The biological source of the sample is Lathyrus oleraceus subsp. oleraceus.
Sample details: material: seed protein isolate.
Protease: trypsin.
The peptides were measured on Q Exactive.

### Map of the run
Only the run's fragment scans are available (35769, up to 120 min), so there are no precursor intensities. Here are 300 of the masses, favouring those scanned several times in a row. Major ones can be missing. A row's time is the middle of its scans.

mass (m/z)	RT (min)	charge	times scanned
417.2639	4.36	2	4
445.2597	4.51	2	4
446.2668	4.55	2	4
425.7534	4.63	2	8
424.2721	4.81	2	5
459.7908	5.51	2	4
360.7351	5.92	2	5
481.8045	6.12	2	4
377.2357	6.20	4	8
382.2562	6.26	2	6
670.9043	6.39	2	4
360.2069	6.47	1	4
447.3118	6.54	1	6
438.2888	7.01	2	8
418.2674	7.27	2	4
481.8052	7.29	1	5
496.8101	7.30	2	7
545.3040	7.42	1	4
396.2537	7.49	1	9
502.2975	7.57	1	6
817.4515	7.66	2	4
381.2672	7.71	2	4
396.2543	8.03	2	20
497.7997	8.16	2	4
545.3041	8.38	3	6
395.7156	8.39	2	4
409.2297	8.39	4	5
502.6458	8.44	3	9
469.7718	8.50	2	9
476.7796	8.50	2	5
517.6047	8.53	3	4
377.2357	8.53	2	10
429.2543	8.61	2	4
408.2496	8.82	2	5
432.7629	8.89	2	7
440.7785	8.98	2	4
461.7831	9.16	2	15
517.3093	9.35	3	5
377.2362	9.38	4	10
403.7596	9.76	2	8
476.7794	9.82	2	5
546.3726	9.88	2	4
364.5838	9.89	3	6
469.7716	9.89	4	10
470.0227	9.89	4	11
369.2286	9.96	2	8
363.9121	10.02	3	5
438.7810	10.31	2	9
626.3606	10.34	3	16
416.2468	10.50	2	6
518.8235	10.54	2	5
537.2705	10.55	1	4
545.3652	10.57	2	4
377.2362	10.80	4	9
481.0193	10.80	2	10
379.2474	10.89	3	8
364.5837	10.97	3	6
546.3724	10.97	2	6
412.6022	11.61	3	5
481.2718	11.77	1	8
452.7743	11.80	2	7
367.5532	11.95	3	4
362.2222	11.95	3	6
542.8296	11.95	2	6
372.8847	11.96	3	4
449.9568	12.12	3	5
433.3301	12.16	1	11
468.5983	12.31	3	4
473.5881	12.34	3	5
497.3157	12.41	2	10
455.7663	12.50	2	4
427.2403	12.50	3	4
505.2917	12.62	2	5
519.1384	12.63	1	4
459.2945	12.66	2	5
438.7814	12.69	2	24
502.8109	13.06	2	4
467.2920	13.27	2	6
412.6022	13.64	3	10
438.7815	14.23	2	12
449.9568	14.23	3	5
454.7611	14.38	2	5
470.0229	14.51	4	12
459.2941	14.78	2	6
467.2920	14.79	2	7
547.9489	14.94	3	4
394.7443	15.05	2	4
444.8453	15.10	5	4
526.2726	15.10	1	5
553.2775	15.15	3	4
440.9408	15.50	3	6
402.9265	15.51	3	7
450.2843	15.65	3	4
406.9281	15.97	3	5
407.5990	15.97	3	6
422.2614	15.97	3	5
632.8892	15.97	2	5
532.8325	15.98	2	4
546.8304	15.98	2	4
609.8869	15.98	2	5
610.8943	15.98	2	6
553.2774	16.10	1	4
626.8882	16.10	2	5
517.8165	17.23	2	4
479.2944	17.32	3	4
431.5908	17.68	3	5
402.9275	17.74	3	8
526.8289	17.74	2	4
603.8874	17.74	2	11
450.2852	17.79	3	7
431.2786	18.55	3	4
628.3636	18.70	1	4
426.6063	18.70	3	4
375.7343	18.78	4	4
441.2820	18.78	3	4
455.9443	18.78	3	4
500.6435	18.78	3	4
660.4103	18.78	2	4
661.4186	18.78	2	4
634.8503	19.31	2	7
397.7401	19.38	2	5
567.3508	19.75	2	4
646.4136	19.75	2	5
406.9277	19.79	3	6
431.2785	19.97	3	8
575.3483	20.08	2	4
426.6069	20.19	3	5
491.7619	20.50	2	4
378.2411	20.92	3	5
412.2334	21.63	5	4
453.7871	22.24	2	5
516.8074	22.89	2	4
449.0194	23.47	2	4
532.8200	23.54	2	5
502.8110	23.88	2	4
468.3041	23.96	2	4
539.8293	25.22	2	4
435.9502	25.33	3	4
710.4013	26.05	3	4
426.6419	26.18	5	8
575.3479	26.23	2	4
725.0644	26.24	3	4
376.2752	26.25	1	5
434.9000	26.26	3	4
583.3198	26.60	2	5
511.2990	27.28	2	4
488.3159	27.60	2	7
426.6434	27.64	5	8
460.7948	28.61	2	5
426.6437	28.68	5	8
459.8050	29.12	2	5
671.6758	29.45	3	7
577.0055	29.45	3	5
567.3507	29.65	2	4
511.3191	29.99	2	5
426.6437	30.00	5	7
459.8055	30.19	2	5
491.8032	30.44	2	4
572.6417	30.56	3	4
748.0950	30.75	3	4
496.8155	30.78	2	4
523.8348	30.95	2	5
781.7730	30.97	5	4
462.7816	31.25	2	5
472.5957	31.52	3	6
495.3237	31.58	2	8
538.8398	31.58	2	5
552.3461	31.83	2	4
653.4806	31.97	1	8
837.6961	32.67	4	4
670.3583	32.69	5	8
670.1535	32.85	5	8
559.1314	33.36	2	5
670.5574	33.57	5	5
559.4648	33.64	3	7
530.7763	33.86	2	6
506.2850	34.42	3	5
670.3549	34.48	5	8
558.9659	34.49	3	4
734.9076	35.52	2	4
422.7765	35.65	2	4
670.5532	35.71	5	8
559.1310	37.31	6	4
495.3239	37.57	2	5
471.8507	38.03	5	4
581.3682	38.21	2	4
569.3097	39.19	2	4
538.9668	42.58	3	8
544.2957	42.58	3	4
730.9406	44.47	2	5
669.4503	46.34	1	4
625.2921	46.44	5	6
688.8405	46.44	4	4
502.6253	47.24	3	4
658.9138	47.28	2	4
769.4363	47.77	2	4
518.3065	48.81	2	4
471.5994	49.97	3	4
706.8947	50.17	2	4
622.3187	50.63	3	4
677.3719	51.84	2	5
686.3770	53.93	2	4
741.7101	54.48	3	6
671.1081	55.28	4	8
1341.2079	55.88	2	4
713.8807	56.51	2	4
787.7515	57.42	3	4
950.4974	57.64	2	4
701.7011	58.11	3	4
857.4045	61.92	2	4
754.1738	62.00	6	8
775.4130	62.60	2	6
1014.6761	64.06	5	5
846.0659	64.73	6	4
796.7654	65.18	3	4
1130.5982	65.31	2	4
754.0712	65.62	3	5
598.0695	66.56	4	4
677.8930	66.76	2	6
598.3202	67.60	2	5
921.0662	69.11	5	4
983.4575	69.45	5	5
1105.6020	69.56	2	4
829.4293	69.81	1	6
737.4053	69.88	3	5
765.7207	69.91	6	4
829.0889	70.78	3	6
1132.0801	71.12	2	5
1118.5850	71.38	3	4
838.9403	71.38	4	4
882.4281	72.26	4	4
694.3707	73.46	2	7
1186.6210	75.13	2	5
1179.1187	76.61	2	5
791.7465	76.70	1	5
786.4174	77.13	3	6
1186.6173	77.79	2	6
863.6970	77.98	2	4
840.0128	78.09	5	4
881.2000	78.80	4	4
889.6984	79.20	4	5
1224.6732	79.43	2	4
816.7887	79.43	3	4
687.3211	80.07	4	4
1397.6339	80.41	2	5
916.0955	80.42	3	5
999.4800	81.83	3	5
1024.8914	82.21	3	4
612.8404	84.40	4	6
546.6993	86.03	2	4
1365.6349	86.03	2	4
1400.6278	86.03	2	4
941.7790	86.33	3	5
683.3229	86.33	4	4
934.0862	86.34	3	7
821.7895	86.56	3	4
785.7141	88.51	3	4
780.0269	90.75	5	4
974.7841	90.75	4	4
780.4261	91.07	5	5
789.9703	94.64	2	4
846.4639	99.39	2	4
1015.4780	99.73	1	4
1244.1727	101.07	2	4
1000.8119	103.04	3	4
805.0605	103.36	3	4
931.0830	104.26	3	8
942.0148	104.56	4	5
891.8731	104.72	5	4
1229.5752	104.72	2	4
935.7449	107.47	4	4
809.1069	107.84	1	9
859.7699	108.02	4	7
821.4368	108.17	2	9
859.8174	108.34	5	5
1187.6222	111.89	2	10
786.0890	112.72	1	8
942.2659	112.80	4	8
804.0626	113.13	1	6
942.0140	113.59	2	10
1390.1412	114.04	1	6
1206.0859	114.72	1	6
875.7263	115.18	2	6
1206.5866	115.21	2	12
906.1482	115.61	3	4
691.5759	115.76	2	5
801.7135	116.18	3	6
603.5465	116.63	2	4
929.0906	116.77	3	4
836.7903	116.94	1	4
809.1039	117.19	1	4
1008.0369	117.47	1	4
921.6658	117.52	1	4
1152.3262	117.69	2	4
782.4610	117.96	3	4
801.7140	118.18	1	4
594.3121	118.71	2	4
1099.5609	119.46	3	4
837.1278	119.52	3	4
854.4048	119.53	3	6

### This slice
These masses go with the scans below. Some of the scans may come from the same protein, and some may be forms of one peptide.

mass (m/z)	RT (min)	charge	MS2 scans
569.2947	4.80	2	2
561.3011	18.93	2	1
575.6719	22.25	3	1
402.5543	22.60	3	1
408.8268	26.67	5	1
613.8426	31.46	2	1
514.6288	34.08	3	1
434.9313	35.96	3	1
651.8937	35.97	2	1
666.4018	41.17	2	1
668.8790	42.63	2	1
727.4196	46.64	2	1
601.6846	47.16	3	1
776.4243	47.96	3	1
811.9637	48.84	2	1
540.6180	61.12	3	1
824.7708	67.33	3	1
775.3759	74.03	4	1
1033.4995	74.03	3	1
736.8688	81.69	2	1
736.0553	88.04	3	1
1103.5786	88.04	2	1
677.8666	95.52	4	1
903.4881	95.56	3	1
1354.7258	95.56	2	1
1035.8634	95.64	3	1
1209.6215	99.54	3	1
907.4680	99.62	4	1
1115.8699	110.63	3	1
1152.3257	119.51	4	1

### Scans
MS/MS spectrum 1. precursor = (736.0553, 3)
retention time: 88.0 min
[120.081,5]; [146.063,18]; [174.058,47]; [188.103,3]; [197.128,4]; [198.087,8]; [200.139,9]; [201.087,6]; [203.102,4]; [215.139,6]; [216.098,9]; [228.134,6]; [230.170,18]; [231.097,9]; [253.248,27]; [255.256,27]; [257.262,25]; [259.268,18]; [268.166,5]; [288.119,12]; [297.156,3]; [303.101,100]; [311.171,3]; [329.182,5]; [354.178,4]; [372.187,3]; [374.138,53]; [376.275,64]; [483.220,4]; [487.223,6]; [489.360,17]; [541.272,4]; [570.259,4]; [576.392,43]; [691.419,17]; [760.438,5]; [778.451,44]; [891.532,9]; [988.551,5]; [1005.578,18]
Peaks accounted for:
mz,ion
376.275,y1
489.360,y2
576.392,y3
691.419,y4
778.451,y5
891.532,y6
1005.578,y7
174.058,b1
303.101,b2
374.138,b3
487.223,b4
760.438,y5-H2O
988.551,y7-NH3
570.259,b5-H2O
146.063,a1
188.103,NT-CO internal
197.128,IT-H2O internal
198.087,NT-H2O internal
200.139,IN-CO internal
201.087,EA internal
203.102,TE-CO internal
215.139,IT internal
216.098,NT internal
228.134,IN internal
231.097,TE internal
288.119,TEG internal
311.171,NTI-H2O internal
329.182,NTI internal
372.187,GVNT internal
230.170,tag ion
Proposed peptides:
#1 (+42.01)-MEAITEGVNTINISDSIK(+229.16) (confidence 99%)
From: a variant or close relative of DNA/RNA-binding protein Alba-like domain-containing protein (KIW84_058295, A0A9D5AJB3)

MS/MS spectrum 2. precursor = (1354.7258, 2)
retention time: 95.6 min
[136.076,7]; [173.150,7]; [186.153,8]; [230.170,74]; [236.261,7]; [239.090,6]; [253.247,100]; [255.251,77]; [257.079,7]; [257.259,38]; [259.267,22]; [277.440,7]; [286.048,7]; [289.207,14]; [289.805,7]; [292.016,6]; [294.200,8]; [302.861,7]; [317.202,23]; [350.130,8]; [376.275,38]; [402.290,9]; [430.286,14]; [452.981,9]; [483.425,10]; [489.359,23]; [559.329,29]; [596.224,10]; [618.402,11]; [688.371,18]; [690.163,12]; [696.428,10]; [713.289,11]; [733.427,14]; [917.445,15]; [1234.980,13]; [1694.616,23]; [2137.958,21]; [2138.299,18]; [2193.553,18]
Peaks accounted for:
mz,ion
376.275,y1
489.359,y2
618.402,y3
733.427,y4
317.202,b1
430.286,b2
559.329,b3
688.371,b4
917.445,b7
289.207,a1
402.290,a2
136.076,Imm-Y
230.170,tag ion
Proposed peptides:
#1 (+229.16)-SIEEGGDSYNNLIQLIDELK(+229.16) (confidence 65%)
#2 (+229.16)-SIEEGGDSYNNLLQLIDELK(+229.16) (confidence 20%)
Leucine and isoleucine cannot be told apart here.
From: Soyasapogenol B glucuronide galactosyltransferase (KIW84_034061, A0A9D4Y1Q5)

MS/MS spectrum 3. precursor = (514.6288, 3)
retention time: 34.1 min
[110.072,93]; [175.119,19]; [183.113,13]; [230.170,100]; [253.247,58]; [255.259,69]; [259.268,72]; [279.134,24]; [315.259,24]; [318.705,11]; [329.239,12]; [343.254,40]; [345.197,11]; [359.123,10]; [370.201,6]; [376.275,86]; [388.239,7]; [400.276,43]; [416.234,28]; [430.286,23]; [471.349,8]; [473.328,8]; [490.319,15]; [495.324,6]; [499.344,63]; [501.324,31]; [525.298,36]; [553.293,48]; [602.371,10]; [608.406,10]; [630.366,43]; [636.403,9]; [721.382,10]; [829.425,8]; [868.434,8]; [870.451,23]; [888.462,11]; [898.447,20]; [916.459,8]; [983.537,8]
Peaks accounted for:
mz,ion
376.275,y1
490.319,y2
345.197,b1
416.234,b2
553.293,b3
370.201,b5++
868.434,b6
721.382,b5-H2O
388.239,a2
525.298,a3
110.072,Imm-H
230.170,tag ion
Proposed peptides:
#1 (+229.16)-DAHVSEALNK(+229.16) (confidence 99%)
From: Uncharacterized protein (KIW84_042216, A0A9D5ASS7)

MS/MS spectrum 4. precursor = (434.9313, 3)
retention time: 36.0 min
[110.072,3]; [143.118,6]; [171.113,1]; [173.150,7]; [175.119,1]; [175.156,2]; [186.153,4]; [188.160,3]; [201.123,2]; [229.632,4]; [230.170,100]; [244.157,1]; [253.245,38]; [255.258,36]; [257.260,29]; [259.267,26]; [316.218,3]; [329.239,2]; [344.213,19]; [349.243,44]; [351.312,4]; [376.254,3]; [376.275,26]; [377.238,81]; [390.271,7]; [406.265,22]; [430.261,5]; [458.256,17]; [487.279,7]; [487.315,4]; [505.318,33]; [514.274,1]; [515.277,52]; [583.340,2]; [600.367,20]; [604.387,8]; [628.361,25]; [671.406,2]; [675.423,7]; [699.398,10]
Peaks accounted for:
mz,ion
376.275,y1
505.318,y2
604.387,y3
675.423,y4
344.213,b1
458.256,b2
515.277,b3
628.361,b4
699.398,b5
244.157,y2-H2O++
316.218,a1
430.261,a2
487.279,a3
600.367,a4
671.406,a5
230.170,tag ion
Proposed peptides:
#1 (+229.16)-NNGLAVEK(+229.16) (confidence 99%)
From: DNA/RNA-binding protein Alba-like domain-containing protein (KIW84_058295, A0A9D5AJB3)

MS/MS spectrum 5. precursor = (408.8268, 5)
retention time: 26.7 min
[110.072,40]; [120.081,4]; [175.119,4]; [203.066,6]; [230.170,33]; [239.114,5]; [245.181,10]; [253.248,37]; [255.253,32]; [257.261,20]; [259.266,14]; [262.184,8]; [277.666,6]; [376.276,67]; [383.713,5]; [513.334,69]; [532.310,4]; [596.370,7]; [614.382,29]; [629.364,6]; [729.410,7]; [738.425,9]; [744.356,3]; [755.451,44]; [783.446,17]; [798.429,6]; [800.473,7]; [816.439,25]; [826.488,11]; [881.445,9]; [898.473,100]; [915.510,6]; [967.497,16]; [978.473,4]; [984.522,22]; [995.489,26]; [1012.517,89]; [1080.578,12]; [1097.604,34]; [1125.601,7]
Peaks accounted for:
mz,ion
376.276,y1
513.334,y2
614.382,y3
729.410,y4
816.439,y5
915.510,y6
783.446,b4
898.473,b5
1012.517,b6
1125.601,b7
596.370,y3-H2O
798.429,y5-H2O
532.310,b2-NH3
629.364,b3-NH3
383.713,b4-NH3++
881.445,b5-NH3
995.489,b6-NH3
755.451,a4
984.522,a6
1097.604,a7
203.066,SD internal
239.114,TH internal
110.072,Imm-H
230.170,tag ion
Proposed peptides:
#1 (+229.16)-YRPHDNLVSDTHK(+229.16) (confidence 99%)
From: Soyasapogenol B glucuronide galactosyltransferase (KIW84_034061, A0A9D4Y1Q5)

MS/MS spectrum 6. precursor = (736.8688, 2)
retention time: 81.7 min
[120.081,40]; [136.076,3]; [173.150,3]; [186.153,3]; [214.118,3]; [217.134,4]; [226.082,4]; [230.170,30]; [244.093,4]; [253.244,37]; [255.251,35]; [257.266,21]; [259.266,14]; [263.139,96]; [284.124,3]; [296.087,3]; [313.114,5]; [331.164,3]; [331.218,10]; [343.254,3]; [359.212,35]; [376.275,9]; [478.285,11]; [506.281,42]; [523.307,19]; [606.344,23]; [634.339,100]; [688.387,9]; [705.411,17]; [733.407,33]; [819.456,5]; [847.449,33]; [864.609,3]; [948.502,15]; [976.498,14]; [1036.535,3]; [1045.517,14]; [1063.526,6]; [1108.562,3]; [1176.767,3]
Peaks accounted for:
mz,ion
263.139,y2
359.212,b1
506.281,b2
634.339,b3
733.407,b4
847.449,b5
976.498,b6
1063.526,b7
1045.517,b7-H2O
331.218,a1
478.285,a2
606.344,a3
705.411,a4
819.456,a5
948.502,a6
214.118,VN internal
226.082,NE-H2O internal
244.093,NE internal
120.081,Imm-F
230.170,tag ion
Proposed peptides:
#1 (+229.16)-EFQVNESFPF (confidence 99%)
From: Heat shock 70 kDa protein 14 (KIW84_058227, A0A9D4X5D0)

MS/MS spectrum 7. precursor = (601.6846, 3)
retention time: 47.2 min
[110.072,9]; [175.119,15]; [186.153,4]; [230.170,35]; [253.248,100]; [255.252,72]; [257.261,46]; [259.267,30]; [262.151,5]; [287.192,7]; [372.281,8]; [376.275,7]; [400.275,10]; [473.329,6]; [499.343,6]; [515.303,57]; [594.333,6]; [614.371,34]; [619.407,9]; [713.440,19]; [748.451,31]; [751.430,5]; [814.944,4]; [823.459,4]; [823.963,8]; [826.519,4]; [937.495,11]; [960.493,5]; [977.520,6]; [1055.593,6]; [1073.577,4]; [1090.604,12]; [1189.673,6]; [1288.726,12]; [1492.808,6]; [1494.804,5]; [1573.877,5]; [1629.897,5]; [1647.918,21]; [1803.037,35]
Peaks accounted for:
mz,ion
175.119,y1
619.407,y3
748.451,y4
977.520,y6
1090.604,y7
1189.673,y8
287.192,b1
400.275,b2
515.303,b3
614.371,b4
713.440,b5
826.519,b6
1055.593,b8
960.493,y6-NH3
1073.577,y7-NH3
372.281,a2
1803.037,prec
230.170,tag ion
Proposed peptides:
#1 (+229.16)-GIDVVLNDESK(+229.16)R (confidence 99%)
From: Heat shock 70 kDa protein 14 (KIW84_058227, A0A9D4X5D0)

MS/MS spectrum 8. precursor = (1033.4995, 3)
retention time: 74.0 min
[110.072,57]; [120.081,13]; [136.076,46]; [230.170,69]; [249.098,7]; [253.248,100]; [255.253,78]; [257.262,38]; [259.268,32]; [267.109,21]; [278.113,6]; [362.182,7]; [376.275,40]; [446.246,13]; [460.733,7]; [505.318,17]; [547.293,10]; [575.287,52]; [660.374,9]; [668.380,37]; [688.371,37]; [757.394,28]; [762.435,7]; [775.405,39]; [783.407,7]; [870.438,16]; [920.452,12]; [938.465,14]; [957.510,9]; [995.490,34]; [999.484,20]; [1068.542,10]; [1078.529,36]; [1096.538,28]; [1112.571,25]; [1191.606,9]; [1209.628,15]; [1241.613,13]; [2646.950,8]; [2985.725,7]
Peaks accounted for:
mz,ion
376.275,y1
505.318,y2
668.380,y3
783.407,y4
870.438,y5
999.484,y6
1112.571,y7
1241.613,y8
446.246,b2
575.287,b3
688.371,b4
775.405,b5
938.465,b6
995.490,b7
1096.538,b8
1209.628,b9
757.394,b5-H2O
920.452,b6-H2O
1078.529,b8-H2O
1191.606,b9-H2O
547.293,a3
660.374,a4
1068.542,a8
249.098,HE-H2O internal
267.109,HE internal
278.113,YN internal
110.072,Imm-H
120.081,Imm-F
136.076,Imm-Y
230.170,tag ion
Proposed peptides:
#1 (+229.16)-SEEISYGTLYNSFHELESDYEK(+229.16) (confidence 99%)
From: Soyasapogenol B glucuronide galactosyltransferase (KIW84_034061, A0A9D4Y1Q5)

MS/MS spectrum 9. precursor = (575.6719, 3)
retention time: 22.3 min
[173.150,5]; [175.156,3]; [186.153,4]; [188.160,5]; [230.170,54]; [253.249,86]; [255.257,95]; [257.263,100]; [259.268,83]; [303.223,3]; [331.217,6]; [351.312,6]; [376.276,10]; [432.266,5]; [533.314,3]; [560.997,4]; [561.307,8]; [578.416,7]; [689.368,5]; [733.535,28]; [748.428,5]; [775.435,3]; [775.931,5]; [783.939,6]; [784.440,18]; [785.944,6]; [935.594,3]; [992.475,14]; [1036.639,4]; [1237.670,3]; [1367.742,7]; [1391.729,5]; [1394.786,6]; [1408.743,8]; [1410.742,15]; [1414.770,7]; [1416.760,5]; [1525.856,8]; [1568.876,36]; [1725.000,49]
Peaks accounted for:
mz,ion
376.276,y1
733.535,y2
935.594,y4
1036.639,y5
1394.786,y8
331.217,b1
432.266,b2
561.307,b3
689.368,b4
992.475,b7
303.223,a1
533.314,a3
1725.000,prec
230.170,tag ion
Proposed peptides:
#1 (+229.16)-TTEQTSDK(+229.16)K(+229.16) (confidence 90%)
From: Uncharacterized protein (KIW84_042216, A0A9D5ASS7)

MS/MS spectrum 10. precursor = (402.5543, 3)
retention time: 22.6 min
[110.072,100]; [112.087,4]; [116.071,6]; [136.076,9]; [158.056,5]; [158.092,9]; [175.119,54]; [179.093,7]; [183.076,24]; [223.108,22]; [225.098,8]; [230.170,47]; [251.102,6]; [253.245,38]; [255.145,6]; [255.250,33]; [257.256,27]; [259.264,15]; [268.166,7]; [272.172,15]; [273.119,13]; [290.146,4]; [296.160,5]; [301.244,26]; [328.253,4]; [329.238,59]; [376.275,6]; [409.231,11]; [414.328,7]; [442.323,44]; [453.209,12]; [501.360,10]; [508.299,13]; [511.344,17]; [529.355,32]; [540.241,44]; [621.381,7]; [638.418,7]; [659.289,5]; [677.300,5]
Peaks accounted for:
mz,ion
175.119,y1
290.146,y2
453.209,y3
540.241,y4
677.300,y5
329.238,b1
442.323,b2
529.355,b3
158.092,y1-NH3
273.119,y2-NH3
659.289,y5-H2O
511.344,b3-H2O
301.244,a1
414.328,a2
501.360,a3
223.108,SY-CO internal
225.098,SH internal
251.102,SY internal
110.072,Imm-H
112.087,Imm-R-NH3
136.076,Imm-Y
230.170,tag ion
Proposed peptides:
#1 (+229.16)-VLSHSYDR (confidence 99%)
From: Heat shock 70 kDa protein 14 (KIW84_058227, A0A9D4X5D0)

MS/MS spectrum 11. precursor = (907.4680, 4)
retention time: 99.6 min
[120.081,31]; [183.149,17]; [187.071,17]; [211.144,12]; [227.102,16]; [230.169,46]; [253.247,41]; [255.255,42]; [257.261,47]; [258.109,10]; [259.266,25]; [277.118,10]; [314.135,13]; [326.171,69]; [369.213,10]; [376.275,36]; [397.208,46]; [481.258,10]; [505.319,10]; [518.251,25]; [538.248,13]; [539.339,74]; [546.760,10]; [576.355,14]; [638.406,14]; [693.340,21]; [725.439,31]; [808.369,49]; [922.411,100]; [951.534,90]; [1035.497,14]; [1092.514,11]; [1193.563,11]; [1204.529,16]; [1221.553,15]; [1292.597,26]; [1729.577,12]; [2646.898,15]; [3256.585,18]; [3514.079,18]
Peaks accounted for:
mz,ion
376.275,y1
539.339,y2
638.406,y3
725.439,y4
951.534,y6
693.340,b4
808.369,b5
922.411,b6
1035.497,b7
1092.514,b8
1221.553,b9
1292.597,b10
1204.529,b9-NH3
1193.563,a9
183.149,IP-CO internal
187.071,GE internal
211.144,IP internal
227.102,PE internal
258.109,GEA internal
277.118,FE internal
314.135,PES internal
326.171,PLD internal
397.208,PLDA internal
120.081,Imm-F
230.169,tag ion
Proposed peptides:
#1 (+229.16)-FSNDDNLGEAIIPLDAVFEEGSLPESVYK(+229.16) (confidence 90%)
From: C2 domain-containing protein (KIW84_045160, A0A9D4XN44)

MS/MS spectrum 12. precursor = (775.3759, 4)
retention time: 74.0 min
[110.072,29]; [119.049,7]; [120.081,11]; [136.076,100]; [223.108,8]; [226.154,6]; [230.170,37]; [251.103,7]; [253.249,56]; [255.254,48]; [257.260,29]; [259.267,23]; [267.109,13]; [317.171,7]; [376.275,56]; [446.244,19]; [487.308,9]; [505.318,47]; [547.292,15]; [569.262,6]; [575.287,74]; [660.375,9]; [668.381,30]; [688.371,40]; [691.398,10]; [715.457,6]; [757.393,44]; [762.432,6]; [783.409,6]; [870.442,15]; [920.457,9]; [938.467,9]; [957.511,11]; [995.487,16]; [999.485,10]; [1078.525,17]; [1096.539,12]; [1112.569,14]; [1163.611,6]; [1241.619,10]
Same neutral mass as scan 8, in a different charge state and at about the same time. Recurring here: scan 8's y1, y2, y3, y4, y5, y6, y7 and y8.
Peaks accounted for:
mz,ion
376.275,y1
505.318,y2
668.381,y3
783.409,y4
870.442,y5
999.485,y6
1112.569,y7
1241.619,y8
446.244,b2
575.287,b3
688.371,b4
938.467,b6
995.487,b7
1096.539,b8
487.308,y2-H2O
757.393,b5-H2O
920.457,b6-H2O
1078.525,b8-H2O
547.292,a3
660.375,a4
223.108,SY-CO internal
251.103,SY internal
267.109,HE internal
110.072,Imm-H
120.081,Imm-F
136.076,Imm-Y
230.170,tag ion
Proposed peptides:
#1 (+229.16)-SEEISYGTLYNSFHELESDYEK(+229.16) (confidence 99%)
From: Soyasapogenol B glucuronide galactosyltransferase (KIW84_034061, A0A9D4Y1Q5)

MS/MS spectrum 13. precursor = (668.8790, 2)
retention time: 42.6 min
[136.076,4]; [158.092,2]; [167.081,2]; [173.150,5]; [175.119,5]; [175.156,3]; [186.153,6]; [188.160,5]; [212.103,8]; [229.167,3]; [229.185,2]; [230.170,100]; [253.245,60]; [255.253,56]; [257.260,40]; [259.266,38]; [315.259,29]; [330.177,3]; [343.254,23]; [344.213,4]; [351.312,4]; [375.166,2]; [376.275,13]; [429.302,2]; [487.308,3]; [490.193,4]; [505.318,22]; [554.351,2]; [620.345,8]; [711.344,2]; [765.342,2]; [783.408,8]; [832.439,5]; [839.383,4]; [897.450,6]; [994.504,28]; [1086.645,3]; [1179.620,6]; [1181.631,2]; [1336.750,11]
Peaks accounted for:
mz,ion
376.275,y1
505.318,y2
620.345,y3
783.408,y4
897.450,y5
994.504,y6
343.254,b1
554.351,b3
832.439,b5
487.308,y2-H2O
315.259,a1
1336.750,prec
375.166,PNY internal
490.193,PNYD internal
136.076,Imm-Y
230.170,tag ion
Proposed peptides:
#1 (+229.16)-LPNYDEK(+229.16) (confidence 99%)
From: Acireductone dioxygenase (KIW84_065540, A0A9D4WFT0)

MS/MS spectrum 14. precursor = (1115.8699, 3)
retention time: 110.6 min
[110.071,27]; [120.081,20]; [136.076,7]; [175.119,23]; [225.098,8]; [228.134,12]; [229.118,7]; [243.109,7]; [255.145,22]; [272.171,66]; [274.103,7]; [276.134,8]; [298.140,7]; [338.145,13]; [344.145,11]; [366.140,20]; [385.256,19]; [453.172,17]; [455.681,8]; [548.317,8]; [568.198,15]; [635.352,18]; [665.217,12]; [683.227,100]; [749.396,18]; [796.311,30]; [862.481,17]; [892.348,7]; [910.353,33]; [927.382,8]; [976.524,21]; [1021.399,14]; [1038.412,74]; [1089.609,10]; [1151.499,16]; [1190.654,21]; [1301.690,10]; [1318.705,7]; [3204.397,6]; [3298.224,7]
Peaks accounted for:
mz,ion
175.119,y1
272.171,y2
385.256,y3
548.317,y4
635.352,y5
749.396,y6
862.481,y7
976.524,y8
1089.609,y9
1190.654,y10
1318.705,y11
366.140,b3
453.172,b4
568.198,b5
683.227,b6
796.311,b7
910.353,b8
455.681,b8++
1038.412,b9
1151.499,b10
255.145,y2-NH3
1301.690,y11-NH3
665.217,b6-H2O
892.348,b8-H2O
338.145,a3
225.098,HS internal
228.134,LN internal
229.118,DL internal
243.109,NQ internal
274.103,DSA internal
276.134,FQ internal
344.145,DDL internal
110.071,Imm-H
120.081,Imm-F
136.076,Imm-Y
Proposed peptides:
#1 (+42.01)-ADHSDDLNQLLDSALDDFQTLNLNSYLPR (confidence 99%)
From: Uncharacterized protein (KIW84_042216, A0A9D5ASS7)

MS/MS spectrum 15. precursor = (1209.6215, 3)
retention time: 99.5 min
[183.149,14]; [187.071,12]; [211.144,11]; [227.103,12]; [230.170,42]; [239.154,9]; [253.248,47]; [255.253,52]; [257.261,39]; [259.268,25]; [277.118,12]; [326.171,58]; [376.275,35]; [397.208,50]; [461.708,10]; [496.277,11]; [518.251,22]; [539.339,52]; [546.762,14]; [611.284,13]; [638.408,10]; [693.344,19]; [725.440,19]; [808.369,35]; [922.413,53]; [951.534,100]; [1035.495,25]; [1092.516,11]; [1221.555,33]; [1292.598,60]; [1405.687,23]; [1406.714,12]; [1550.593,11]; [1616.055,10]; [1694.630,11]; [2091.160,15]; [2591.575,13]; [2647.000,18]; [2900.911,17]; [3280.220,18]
Same neutral mass as scan 11, in a different charge state and at about the same time. Shared peaks include scan 11's b8, b9, b10, y1, y2, y3, y4 and y6.
Peaks accounted for:
mz,ion
376.275,y1
539.339,y2
638.408,y3
725.440,y4
951.534,y6
693.344,b4
808.369,b5
922.413,b6
1035.495,b7
1092.516,b8
1221.555,b9
1292.598,b10
1405.687,b11
183.149,IP-CO internal
187.071,GE internal
211.144,IP internal
227.103,PE internal
277.118,FE internal
326.171,PLD internal
397.208,PLDA internal
496.277,PLDAV internal
230.170,tag ion
Proposed peptides:
#1 (+229.16)-FSNDDNLGEAIIPLDAVFEEGSLPESVYK(+229.16) (confidence 90%)
From: C2 domain-containing protein (KIW84_045160, A0A9D4XN44)

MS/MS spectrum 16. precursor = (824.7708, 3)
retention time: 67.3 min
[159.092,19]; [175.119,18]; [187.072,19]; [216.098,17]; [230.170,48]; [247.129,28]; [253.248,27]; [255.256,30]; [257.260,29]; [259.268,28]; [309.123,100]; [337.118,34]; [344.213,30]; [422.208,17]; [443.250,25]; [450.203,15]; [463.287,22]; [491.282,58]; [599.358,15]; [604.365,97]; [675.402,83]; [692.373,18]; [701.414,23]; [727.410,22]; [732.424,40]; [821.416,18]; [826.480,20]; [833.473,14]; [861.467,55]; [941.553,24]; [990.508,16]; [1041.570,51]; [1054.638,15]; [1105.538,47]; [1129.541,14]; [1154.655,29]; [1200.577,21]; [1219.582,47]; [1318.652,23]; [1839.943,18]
Peaks accounted for:
mz,ion
826.480,y5
1041.570,y7
1154.655,y8
1219.582,b8
230.170,tag ion
Proposed peptides:
#1 [+229.1629]-SC[+45.9877]PSLYRHPISQYVSTK[+229.1629] with an M+2 precursor (confidence 40%)
From: Cupin type-1 domain-containing protein (KIW84_061513, A0A9D5A4J7), if the peptide is right

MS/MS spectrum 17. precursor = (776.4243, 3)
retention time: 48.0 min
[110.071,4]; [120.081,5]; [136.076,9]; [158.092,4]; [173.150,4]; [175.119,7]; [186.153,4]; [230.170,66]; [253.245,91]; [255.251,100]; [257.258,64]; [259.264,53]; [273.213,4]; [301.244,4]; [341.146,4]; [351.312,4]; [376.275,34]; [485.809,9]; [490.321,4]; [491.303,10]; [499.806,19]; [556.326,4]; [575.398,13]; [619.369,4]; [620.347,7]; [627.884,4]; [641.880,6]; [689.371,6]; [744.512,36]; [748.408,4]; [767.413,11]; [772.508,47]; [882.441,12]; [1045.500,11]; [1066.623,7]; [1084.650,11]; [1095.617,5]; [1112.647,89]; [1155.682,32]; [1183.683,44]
Peaks accounted for:
mz,ion
376.275,y1
491.303,y2
620.347,y3
767.413,y4
882.441,y5
1045.500,y6
772.508,b3
499.806,b5++
1112.647,b6
1183.683,b7
641.880,b8++
1095.617,b6-NH3
744.512,a3
1084.650,a6
1155.682,a7
341.146,PEN internal
120.081,Imm-F
136.076,Imm-Y
230.170,tag ion
Proposed peptides:
#1 (+229.16)-K(+229.16)GQPENAVYDFEDK(+229.16) (confidence 99%)
From: Serine hydroxymethyltransferase (KIW84_052968, A0A9D4WP21)

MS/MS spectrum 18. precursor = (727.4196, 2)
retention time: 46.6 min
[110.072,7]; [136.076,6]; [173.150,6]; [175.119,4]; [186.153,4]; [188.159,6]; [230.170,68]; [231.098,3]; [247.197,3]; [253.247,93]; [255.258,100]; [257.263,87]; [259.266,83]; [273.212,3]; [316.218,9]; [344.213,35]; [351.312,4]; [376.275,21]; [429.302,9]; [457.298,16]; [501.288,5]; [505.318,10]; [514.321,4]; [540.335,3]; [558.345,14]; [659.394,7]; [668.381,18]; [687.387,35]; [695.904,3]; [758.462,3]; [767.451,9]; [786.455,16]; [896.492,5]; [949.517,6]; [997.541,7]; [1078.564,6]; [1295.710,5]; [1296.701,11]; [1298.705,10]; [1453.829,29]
Peaks accounted for:
mz,ion
376.275,y1
505.318,y2
668.381,y3
767.451,y4
896.492,y5
997.541,y6
344.213,b1
457.298,b2
558.345,b3
687.387,b4
786.455,b5
949.517,b6
1078.564,b7
540.335,b3-H2O
316.218,a1
429.302,a2
659.394,a4
758.462,a5
1453.829,prec
136.076,Imm-Y
230.170,tag ion
Proposed peptides:
#1 (+229.16)-NLTEVYEK(+229.16) (confidence 99%)
From: Uncharacterized protein (KIW84_042216, A0A9D5ASS7)

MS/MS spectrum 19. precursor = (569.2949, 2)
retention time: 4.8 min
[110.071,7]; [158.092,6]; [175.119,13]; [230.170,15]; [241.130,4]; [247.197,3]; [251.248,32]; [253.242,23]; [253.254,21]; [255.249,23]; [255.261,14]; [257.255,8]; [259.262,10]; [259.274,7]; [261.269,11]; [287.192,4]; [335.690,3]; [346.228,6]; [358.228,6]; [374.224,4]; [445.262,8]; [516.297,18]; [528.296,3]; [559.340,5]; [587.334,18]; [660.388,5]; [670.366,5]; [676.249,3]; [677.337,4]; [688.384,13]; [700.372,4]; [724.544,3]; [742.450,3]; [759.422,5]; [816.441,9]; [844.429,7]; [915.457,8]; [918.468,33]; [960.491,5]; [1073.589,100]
Peaks accounted for:
mz,ion
175.119,y1
287.192,b1
374.224,b2
445.262,b3
516.297,b4
587.334,b5
688.384,b6
759.422,b7
816.441,b8
158.092,y1-NH3
700.372,y8-CH4SO
670.366,b6-H2O
346.228,a2
559.340,a5
660.388,a6
230.170,tag ion
Proposed peptides:
#1 (+229.16)-GSAAATAGM(+15.99)R (confidence 90%)
From: Protein transport protein Sec61 subunit beta (KIW84_057675, A0A9D4X6K0)

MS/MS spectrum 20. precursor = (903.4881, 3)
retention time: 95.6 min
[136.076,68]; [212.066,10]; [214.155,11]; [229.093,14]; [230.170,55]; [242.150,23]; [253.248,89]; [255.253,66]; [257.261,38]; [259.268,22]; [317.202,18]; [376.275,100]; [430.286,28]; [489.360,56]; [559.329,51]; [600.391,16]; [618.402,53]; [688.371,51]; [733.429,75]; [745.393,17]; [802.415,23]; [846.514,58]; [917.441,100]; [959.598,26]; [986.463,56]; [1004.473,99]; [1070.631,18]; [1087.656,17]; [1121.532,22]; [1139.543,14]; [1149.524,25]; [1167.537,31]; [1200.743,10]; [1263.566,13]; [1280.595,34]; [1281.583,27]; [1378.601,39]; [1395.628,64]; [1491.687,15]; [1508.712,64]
Peaks accounted for:
mz,ion
376.275,y1
489.360,y2
618.402,y3
733.429,y4
846.514,y5
959.598,y6
1087.656,y7
1200.743,y8
317.202,b1
430.286,b2
559.329,b3
688.371,b4
745.393,b5
802.415,b6
917.441,b7
1004.473,b8
1167.537,b9
1281.583,b10
1395.628,b11
1508.712,b12
600.391,y3-H2O
1070.631,y7-NH3
986.463,b8-H2O
1149.524,b9-H2O
1263.566,b10-H2O
1378.601,b11-NH3
1491.687,b12-NH3
1139.543,a9
214.155,IQ-CO internal
229.093,NN internal
242.150,IQ internal
136.076,Imm-Y
230.170,tag ion
Proposed peptides:
#1 (+229.16)-SIEEGGDSYNNLIQLIDELK(+229.16) (confidence 75%)
#2 (+229.16)-SIEEGGDSYNNLLQLIDELK(+229.16) (confidence 25%)
Leucine and isoleucine cannot be told apart here.
From: Soyasapogenol B glucuronide galactosyltransferase (KIW84_034061, A0A9D4Y1Q5)

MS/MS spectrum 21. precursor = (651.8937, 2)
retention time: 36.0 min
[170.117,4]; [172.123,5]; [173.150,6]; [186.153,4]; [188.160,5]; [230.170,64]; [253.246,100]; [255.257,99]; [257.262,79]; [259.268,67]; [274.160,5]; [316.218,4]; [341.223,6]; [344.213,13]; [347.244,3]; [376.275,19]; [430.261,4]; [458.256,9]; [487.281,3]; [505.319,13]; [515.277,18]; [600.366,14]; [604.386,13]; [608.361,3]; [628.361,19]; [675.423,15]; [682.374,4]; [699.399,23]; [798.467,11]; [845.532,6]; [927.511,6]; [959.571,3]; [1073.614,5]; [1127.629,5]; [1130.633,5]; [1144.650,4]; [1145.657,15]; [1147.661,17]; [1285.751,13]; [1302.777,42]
Same neutral mass as scan 4, in a different charge state and at about the same time. Shared peaks include scan 4's b2, b3, b4, b5, y1, y2, y3 and y4.
Peaks accounted for:
mz,ion
376.275,y1
505.319,y2
604.386,y3
675.423,y4
845.532,y6
959.571,y7
344.213,b1
458.256,b2
515.277,b3
628.361,b4
699.399,b5
798.467,b6
927.511,b7
682.374,b5-NH3
316.218,a1
430.261,a2
487.281,a3
600.366,a4
1302.777,prec
230.170,tag ion
Proposed peptides:
#1 (+229.16)-NNGLAVEK(+229.16) (confidence 99%)
From: DNA/RNA-binding protein Alba-like domain-containing protein (KIW84_058295, A0A9D5AJB3)

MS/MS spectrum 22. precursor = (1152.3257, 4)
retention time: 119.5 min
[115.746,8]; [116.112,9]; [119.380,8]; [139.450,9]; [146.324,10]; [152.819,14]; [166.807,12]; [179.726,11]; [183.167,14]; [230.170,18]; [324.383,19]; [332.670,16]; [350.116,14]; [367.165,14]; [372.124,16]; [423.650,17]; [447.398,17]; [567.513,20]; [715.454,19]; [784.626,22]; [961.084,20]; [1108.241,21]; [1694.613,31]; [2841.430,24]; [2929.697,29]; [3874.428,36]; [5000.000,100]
Peaks accounted for: nothing assigned
Proposed peptides: no reliable match

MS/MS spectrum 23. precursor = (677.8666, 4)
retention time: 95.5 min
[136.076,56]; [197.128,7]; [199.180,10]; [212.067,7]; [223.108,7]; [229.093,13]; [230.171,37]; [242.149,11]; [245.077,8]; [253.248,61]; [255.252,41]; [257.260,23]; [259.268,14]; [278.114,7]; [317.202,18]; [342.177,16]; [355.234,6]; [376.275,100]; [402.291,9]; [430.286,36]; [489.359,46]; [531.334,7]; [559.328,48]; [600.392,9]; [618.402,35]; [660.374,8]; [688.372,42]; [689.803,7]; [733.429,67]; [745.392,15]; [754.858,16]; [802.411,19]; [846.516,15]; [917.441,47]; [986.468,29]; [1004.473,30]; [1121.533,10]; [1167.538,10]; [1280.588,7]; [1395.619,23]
Peaks accounted for:
mz,ion
376.275,y1
489.359,y2
618.402,y3
733.429,y4
846.516,y5
317.202,b1
430.286,b2
559.328,b3
688.372,b4
745.392,b5
802.411,b6
917.441,b7
1004.473,b8
1167.538,b9
1395.619,b11
600.392,y3-H2O
986.468,b8-H2O
402.291,a2
531.334,a3
660.374,a4
229.093,NN internal
242.149,IQ internal
245.077,DE internal
278.114,YN internal
342.177,NNL internal
355.234,LIQ internal
136.076,Imm-Y
230.171,tag ion
Proposed peptides:
#1 (+229.16)-SIEEGGDSYNNLIQLIDELK(+229.16) (confidence 75%)
#2 (+229.16)-SIEEGGDSYNNLLQLIDELK(+229.16) (confidence 25%)
Leucine and isoleucine cannot be told apart here.
From: Soyasapogenol B glucuronide galactosyltransferase (KIW84_034061, A0A9D4Y1Q5)

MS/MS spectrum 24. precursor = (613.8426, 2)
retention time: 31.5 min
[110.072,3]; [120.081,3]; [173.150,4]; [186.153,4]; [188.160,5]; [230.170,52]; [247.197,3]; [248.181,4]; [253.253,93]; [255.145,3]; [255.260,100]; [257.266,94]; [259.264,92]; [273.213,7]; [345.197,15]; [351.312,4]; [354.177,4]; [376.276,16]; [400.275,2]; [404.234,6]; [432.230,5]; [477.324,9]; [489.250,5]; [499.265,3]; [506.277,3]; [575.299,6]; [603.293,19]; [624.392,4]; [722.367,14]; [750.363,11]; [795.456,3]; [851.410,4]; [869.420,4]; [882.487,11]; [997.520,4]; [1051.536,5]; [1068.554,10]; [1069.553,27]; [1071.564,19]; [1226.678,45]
Peaks accounted for:
mz,ion
376.276,y1
477.324,y2
624.392,y3
795.456,y5
882.487,y6
345.197,b1
432.230,b2
489.250,b3
603.293,b4
750.363,b5
851.410,b6
404.234,a2
575.299,a4
722.367,a5
1226.678,prec
120.081,Imm-F
230.170,tag ion
Proposed peptides:
#1 (+229.16)-DSGNFTK(+229.16) (confidence 99%)
From: Uncharacterized protein (KIW84_042216, A0A9D5ASS7)

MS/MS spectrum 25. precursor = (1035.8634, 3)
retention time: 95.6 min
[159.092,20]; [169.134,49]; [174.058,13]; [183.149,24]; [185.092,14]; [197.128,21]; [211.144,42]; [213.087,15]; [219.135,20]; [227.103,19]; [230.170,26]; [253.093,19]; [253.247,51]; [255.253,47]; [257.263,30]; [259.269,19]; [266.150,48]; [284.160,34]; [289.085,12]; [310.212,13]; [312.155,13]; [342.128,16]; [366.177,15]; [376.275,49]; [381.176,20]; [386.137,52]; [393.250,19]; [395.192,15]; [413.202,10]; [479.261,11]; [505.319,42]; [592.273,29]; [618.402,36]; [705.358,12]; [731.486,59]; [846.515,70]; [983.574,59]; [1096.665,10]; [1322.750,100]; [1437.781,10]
Peaks accounted for:
mz,ion
376.275,y1
505.319,y2
618.402,y3
731.486,y4
846.515,y5
983.574,y6
1096.665,y7
1322.750,y9
1437.781,y10
174.058,b1
289.085,b2
386.137,b3
169.134,PV-CO internal
183.149,PL-CO internal
185.092,DP-CO internal
197.128,PV internal
211.144,PL internal
213.087,DP internal
227.103,PE internal
253.093,HD internal
266.150,PVS-H2O internal
284.160,PVS internal
310.212,PLV internal
312.155,DPV internal
342.128,DPE internal
366.177,IHD internal
413.202,PVSE internal
479.261,IHDL internal
592.273,PEIHD internal
705.358,PEIHDL internal
159.092,Imm-W
230.170,tag ion
Proposed peptides:
#1 (+42.01)-MDPVSEWGNTPLVTVDPEIHDLIEK(+229.16) (confidence 99%)
From: Serine hydroxymethyltransferase (KIW84_052968, A0A9D4WP21)

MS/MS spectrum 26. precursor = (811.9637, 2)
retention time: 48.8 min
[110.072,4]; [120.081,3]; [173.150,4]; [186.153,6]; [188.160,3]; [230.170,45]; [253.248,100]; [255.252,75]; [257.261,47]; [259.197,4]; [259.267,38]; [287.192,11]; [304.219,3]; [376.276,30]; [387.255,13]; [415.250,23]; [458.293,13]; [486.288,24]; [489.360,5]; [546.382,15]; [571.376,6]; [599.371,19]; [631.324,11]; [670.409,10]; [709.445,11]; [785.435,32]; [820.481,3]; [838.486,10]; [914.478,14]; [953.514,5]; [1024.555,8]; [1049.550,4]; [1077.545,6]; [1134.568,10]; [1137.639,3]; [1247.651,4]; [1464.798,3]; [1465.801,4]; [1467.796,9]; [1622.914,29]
Peaks accounted for:
mz,ion
376.276,y1
489.360,y2
546.382,y3
709.445,y4
838.486,y5
953.514,y6
1024.555,y7
1137.639,y8
287.192,b1
415.250,b2
486.288,b3
599.371,b4
670.409,b5
785.435,b6
914.478,b7
1077.545,b8
1134.568,b9
1247.651,b10
820.481,y5-H2O
259.197,a1
387.255,a2
458.293,a3
571.376,a4
1049.550,a8
1622.914,prec
230.170,tag ion
Proposed peptides:
#1 (+229.16)-GQALADEYGIK(+229.16) (confidence 99%)
From: Ras- protein RABE1a (KIW84_031801, A0A9D4XRM0)

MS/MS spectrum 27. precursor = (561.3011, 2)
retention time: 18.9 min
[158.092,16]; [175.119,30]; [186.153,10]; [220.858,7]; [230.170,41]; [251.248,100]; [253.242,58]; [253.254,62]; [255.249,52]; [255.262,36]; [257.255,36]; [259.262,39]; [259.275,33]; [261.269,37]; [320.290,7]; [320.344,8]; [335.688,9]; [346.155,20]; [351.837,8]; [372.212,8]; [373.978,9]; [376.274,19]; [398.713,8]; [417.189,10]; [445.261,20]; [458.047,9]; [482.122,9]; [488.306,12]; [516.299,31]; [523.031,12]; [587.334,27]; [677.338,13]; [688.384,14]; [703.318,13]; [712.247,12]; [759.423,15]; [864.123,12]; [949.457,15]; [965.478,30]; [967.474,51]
Relative to scan 19, this peptide measures about 15.99 Da lighter. The peaks in common include that scan's b3, b4, b5, b6, b7 and y1.
Peaks accounted for:
mz,ion
175.119,y1
677.338,y7
445.261,b3
516.299,b4
587.334,b5
688.384,b6
759.423,b7
158.092,y1-NH3
346.155,y3-NH3
417.189,y4-NH3
488.306,a4
230.170,tag ion
Proposed peptides:
#1 (+229.16)-GSAAATAGMR (confidence 99%)
From: Protein transport protein Sec61 subunit beta (KIW84_057675, A0A9D4X6K0)

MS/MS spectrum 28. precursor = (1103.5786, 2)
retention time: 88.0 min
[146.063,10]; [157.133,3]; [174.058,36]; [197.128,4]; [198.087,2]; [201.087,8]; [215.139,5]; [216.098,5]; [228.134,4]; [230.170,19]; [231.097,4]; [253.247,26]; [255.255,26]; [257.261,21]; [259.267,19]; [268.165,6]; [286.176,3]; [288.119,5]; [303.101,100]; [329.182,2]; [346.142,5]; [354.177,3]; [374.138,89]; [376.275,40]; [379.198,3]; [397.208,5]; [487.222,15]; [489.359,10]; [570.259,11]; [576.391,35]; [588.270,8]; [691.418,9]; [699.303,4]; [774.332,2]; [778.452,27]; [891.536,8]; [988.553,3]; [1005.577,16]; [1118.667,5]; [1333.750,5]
The same neutral mass as scan 1, in a different charge state and at about the same time. Recurring here: scan 1's b4, y1, y2, y3, y4, y5, y6 and y7.
Peaks accounted for:
mz,ion
376.275,y1
489.359,y2
576.391,y3
691.418,y4
778.452,y5
891.536,y6
1005.577,y7
1118.667,y8
1333.750,y10
174.058,b1
303.101,b2
374.138,b3
487.222,b4
588.270,b5
774.332,b7
988.553,y7-NH3
570.259,b5-H2O
699.303,b6-H2O
146.063,a1
346.142,a3
197.128,IT-H2O internal
198.087,NT-H2O internal
201.087,EA internal
215.139,IT internal
216.098,NT internal
228.134,IN internal
231.097,TE internal
268.165,AIT-H2O internal
286.176,AIT internal
288.119,TEG internal
329.182,NTI internal
230.170,tag ion
Proposed peptides:
#1 (+42.01)-MEAITEGVNTINISDSIK(+229.16) (confidence 99%)
From: a variant or close relative of DNA/RNA-binding protein Alba-like domain-containing protein (KIW84_058295, A0A9D5AJB3)

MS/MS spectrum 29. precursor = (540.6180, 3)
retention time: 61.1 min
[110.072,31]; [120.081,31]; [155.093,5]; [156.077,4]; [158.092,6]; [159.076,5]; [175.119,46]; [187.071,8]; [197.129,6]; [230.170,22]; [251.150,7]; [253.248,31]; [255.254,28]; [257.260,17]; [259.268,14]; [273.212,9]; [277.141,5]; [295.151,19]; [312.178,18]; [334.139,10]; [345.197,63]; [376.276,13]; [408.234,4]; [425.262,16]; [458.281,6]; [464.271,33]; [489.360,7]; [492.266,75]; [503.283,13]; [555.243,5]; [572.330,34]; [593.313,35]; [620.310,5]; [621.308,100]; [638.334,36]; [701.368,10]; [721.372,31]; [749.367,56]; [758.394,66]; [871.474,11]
Peaks accounted for:
mz,ion
175.119,y1
312.178,y2
425.262,y3
572.330,y4
701.368,y5
758.394,y6
871.474,y7
345.197,b1
492.266,b2
621.308,b3
749.367,b4
158.092,y1-NH3
295.151,y2-NH3
408.234,y3-NH3
464.271,a2
593.313,a3
721.372,a4
159.076,GE-CO internal
187.071,GE internal
251.150,LH internal
334.139,GEF internal
110.072,Imm-H
120.081,Imm-F
230.170,tag ion
Proposed peptides:
#1 (+229.16)-DFEQIGEFLHR (confidence 99%)
From: Serine hydroxymethyltransferase (KIW84_052968, A0A9D4WP21)

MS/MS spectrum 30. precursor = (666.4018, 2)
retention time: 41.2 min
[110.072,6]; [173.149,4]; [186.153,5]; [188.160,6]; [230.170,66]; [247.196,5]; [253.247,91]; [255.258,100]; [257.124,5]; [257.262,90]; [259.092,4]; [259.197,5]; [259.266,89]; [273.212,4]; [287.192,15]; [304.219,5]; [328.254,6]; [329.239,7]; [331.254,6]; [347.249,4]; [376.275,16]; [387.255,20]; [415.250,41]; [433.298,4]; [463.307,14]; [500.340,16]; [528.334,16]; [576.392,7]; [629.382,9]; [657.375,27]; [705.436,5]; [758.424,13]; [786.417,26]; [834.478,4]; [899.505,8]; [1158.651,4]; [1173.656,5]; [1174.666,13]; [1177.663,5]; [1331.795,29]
Peaks accounted for:
mz,ion
376.275,y1
433.298,y2
287.192,b1
415.250,b2
528.334,b3
657.375,b4
786.417,b5
899.505,b6
259.197,a1
387.255,a2
500.340,a3
629.382,a4
758.424,a5
1331.795,prec
230.170,tag ion
Proposed peptides:
#1 (+229.16)-GQIEELGK(+229.16) (confidence 99%)
From: Soyasapogenol B glucuronide galactosyltransferase (KIW84_034061, A0A9D4Y1Q5)

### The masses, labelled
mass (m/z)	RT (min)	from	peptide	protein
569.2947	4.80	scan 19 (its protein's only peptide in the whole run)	(+229.16)-GSAAATAGM(+15.99)R	Protein transport protein Sec61 subunit beta (A0A9D4X6K0) (rests on one peptide)
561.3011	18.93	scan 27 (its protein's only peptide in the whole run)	(+229.16)-GSAAATAGMR	Protein transport protein Sec61 subunit beta (A0A9D4X6K0) (rests on one peptide)
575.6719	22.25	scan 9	(+229.16)-TTEQTSDK(+229.16)K(+229.16)	Uncharacterized protein (A0A9D5ASS7)
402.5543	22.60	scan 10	(+229.16)-VLSHSYDR	Heat shock 70 kDa protein 14 (A0A9D4X5D0)
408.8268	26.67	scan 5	(+229.16)-YRPHDNLVSDTHK(+229.16)	Soyasapogenol B glucuronide galactosyltransferase (A0A9D4Y1Q5)
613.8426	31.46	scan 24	(+229.16)-DSGNFTK(+229.16)	Uncharacterized protein (A0A9D5ASS7)
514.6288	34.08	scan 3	(+229.16)-DAHVSEALNK(+229.16)	Uncharacterized protein (A0A9D5ASS7)
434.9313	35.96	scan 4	(+229.16)-NNGLAVEK(+229.16)	DNA/RNA-binding protein Alba-like domain-containing protein (A0A9D5AJB3)
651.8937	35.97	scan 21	(+229.16)-NNGLAVEK(+229.16)	DNA/RNA-binding protein Alba-like domain-containing protein (A0A9D5AJB3)
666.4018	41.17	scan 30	(+229.16)-GQIEELGK(+229.16)	Soyasapogenol B glucuronide galactosyltransferase (A0A9D4Y1Q5)
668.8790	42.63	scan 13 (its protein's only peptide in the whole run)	(+229.16)-LPNYDEK(+229.16)	Acireductone dioxygenase (A0A9D4WFT0) (rests on one peptide)
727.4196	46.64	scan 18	(+229.16)-NLTEVYEK(+229.16)	Uncharacterized protein (A0A9D5ASS7)
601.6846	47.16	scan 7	(+229.16)-GIDVVLNDESK(+229.16)R	Heat shock 70 kDa protein 14 (A0A9D4X5D0)
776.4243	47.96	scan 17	(+229.16)-K(+229.16)GQPENAVYDFEDK(+229.16)	Serine hydroxymethyltransferase (A0A9D4WP21)
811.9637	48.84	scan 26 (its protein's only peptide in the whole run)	(+229.16)-GQALADEYGIK(+229.16)	Ras- protein RABE1a (A0A9D4XRM0) (rests on one peptide)
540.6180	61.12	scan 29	(+229.16)-DFEQIGEFLHR	Serine hydroxymethyltransferase (A0A9D4WP21)
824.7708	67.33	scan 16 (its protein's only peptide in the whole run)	[+229.1629]-SC[+45.9877]PSLYRHPISQYVSTK[+229.1629] with an M+2 precursor (only a guess)	Cupin type-1 domain-containing protein (A0A9D5A4J7), if the peptide is right (rests on one peptide)
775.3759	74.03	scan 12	(+229.16)-SEEISYGTLYNSFHELESDYEK(+229.16)	Soyasapogenol B glucuronide galactosyltransferase (A0A9D4Y1Q5)
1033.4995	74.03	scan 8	(+229.16)-SEEISYGTLYNSFHELESDYEK(+229.16)	Soyasapogenol B glucuronide galactosyltransferase (A0A9D4Y1Q5)
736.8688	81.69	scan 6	(+229.16)-EFQVNESFPF	Heat shock 70 kDa protein 14 (A0A9D4X5D0)
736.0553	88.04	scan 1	(+42.01)-MEAITEGVNTINISDSIK(+229.16)	a variant or close relative of DNA/RNA-binding protein Alba-like domain-containing protein (A0A9D5AJB3)
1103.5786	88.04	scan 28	(+42.01)-MEAITEGVNTINISDSIK(+229.16)	a variant or close relative of DNA/RNA-binding protein Alba-like domain-containing protein (A0A9D5AJB3)
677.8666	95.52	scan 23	(+229.16)-SIEEGGDSYNNLIQLIDELK(+229.16) (I or L uncertain)	Soyasapogenol B glucuronide galactosyltransferase (A0A9D4Y1Q5)
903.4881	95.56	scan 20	(+229.16)-SIEEGGDSYNNLIQLIDELK(+229.16) (I or L uncertain)	Soyasapogenol B glucuronide galactosyltransferase (A0A9D4Y1Q5)
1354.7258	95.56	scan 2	(+229.16)-SIEEGGDSYNNLIQLIDELK(+229.16) (I or L uncertain)	Soyasapogenol B glucuronide galactosyltransferase (A0A9D4Y1Q5)
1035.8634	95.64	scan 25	(+42.01)-MDPVSEWGNTPLVTVDPEIHDLIEK(+229.16)	Serine hydroxymethyltransferase (A0A9D4WP21)
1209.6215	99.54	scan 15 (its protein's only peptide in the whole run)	(+229.16)-FSNDDNLGEAIIPLDAVFEEGSLPESVYK(+229.16)	C2 domain-containing protein (A0A9D4XN44) (rests on one peptide)
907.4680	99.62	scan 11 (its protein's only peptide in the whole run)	(+229.16)-FSNDDNLGEAIIPLDAVFEEGSLPESVYK(+229.16)	C2 domain-containing protein (A0A9D4XN44) (rests on one peptide)
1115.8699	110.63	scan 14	(+42.01)-ADHSDDLNQLLDSALDDFQTLNLNSYLPR	Uncharacterized protein (A0A9D5ASS7)
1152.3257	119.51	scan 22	unknown	-

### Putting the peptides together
- Scans 1, 4, 21 and 28: 2 peptides of DNA/RNA-binding protein Alba-like domain-containing protein (KIW84_058295, A0A9D5AJB3) or of its close relatives.
- Scans 2, 5, 8, 12, 20, 23 and 30: 4 peptides of Soyasapogenol B glucuronide galactosyltransferase (KIW84_034061, A0A9D4Y1Q5). These scans cover residues 164-176, 213-234, 265-272 and 468-487 of its 500 residues.
- Scans 3, 9, 14, 18 and 24: 5 peptides of Uncharacterized protein (KIW84_042216, A0A9D5ASS7). These scans cover residues 2-39, 71-80 and 185-199 of its 248 residues.
- Scans 6, 7 and 10: 3 peptides of Heat shock 70 kDa protein 14 (KIW84_058227, A0A9D4X5D0). These scans cover residues 22-33, 220-227 and 388-397 of its 865 residues.
- Scans 17, 25 and 29: 3 peptides of Serine hydroxymethyltransferase (KIW84_052968, A0A9D4WP21). These scans cover residues 1-25, 265-278 and 404-414 of its 471 residues.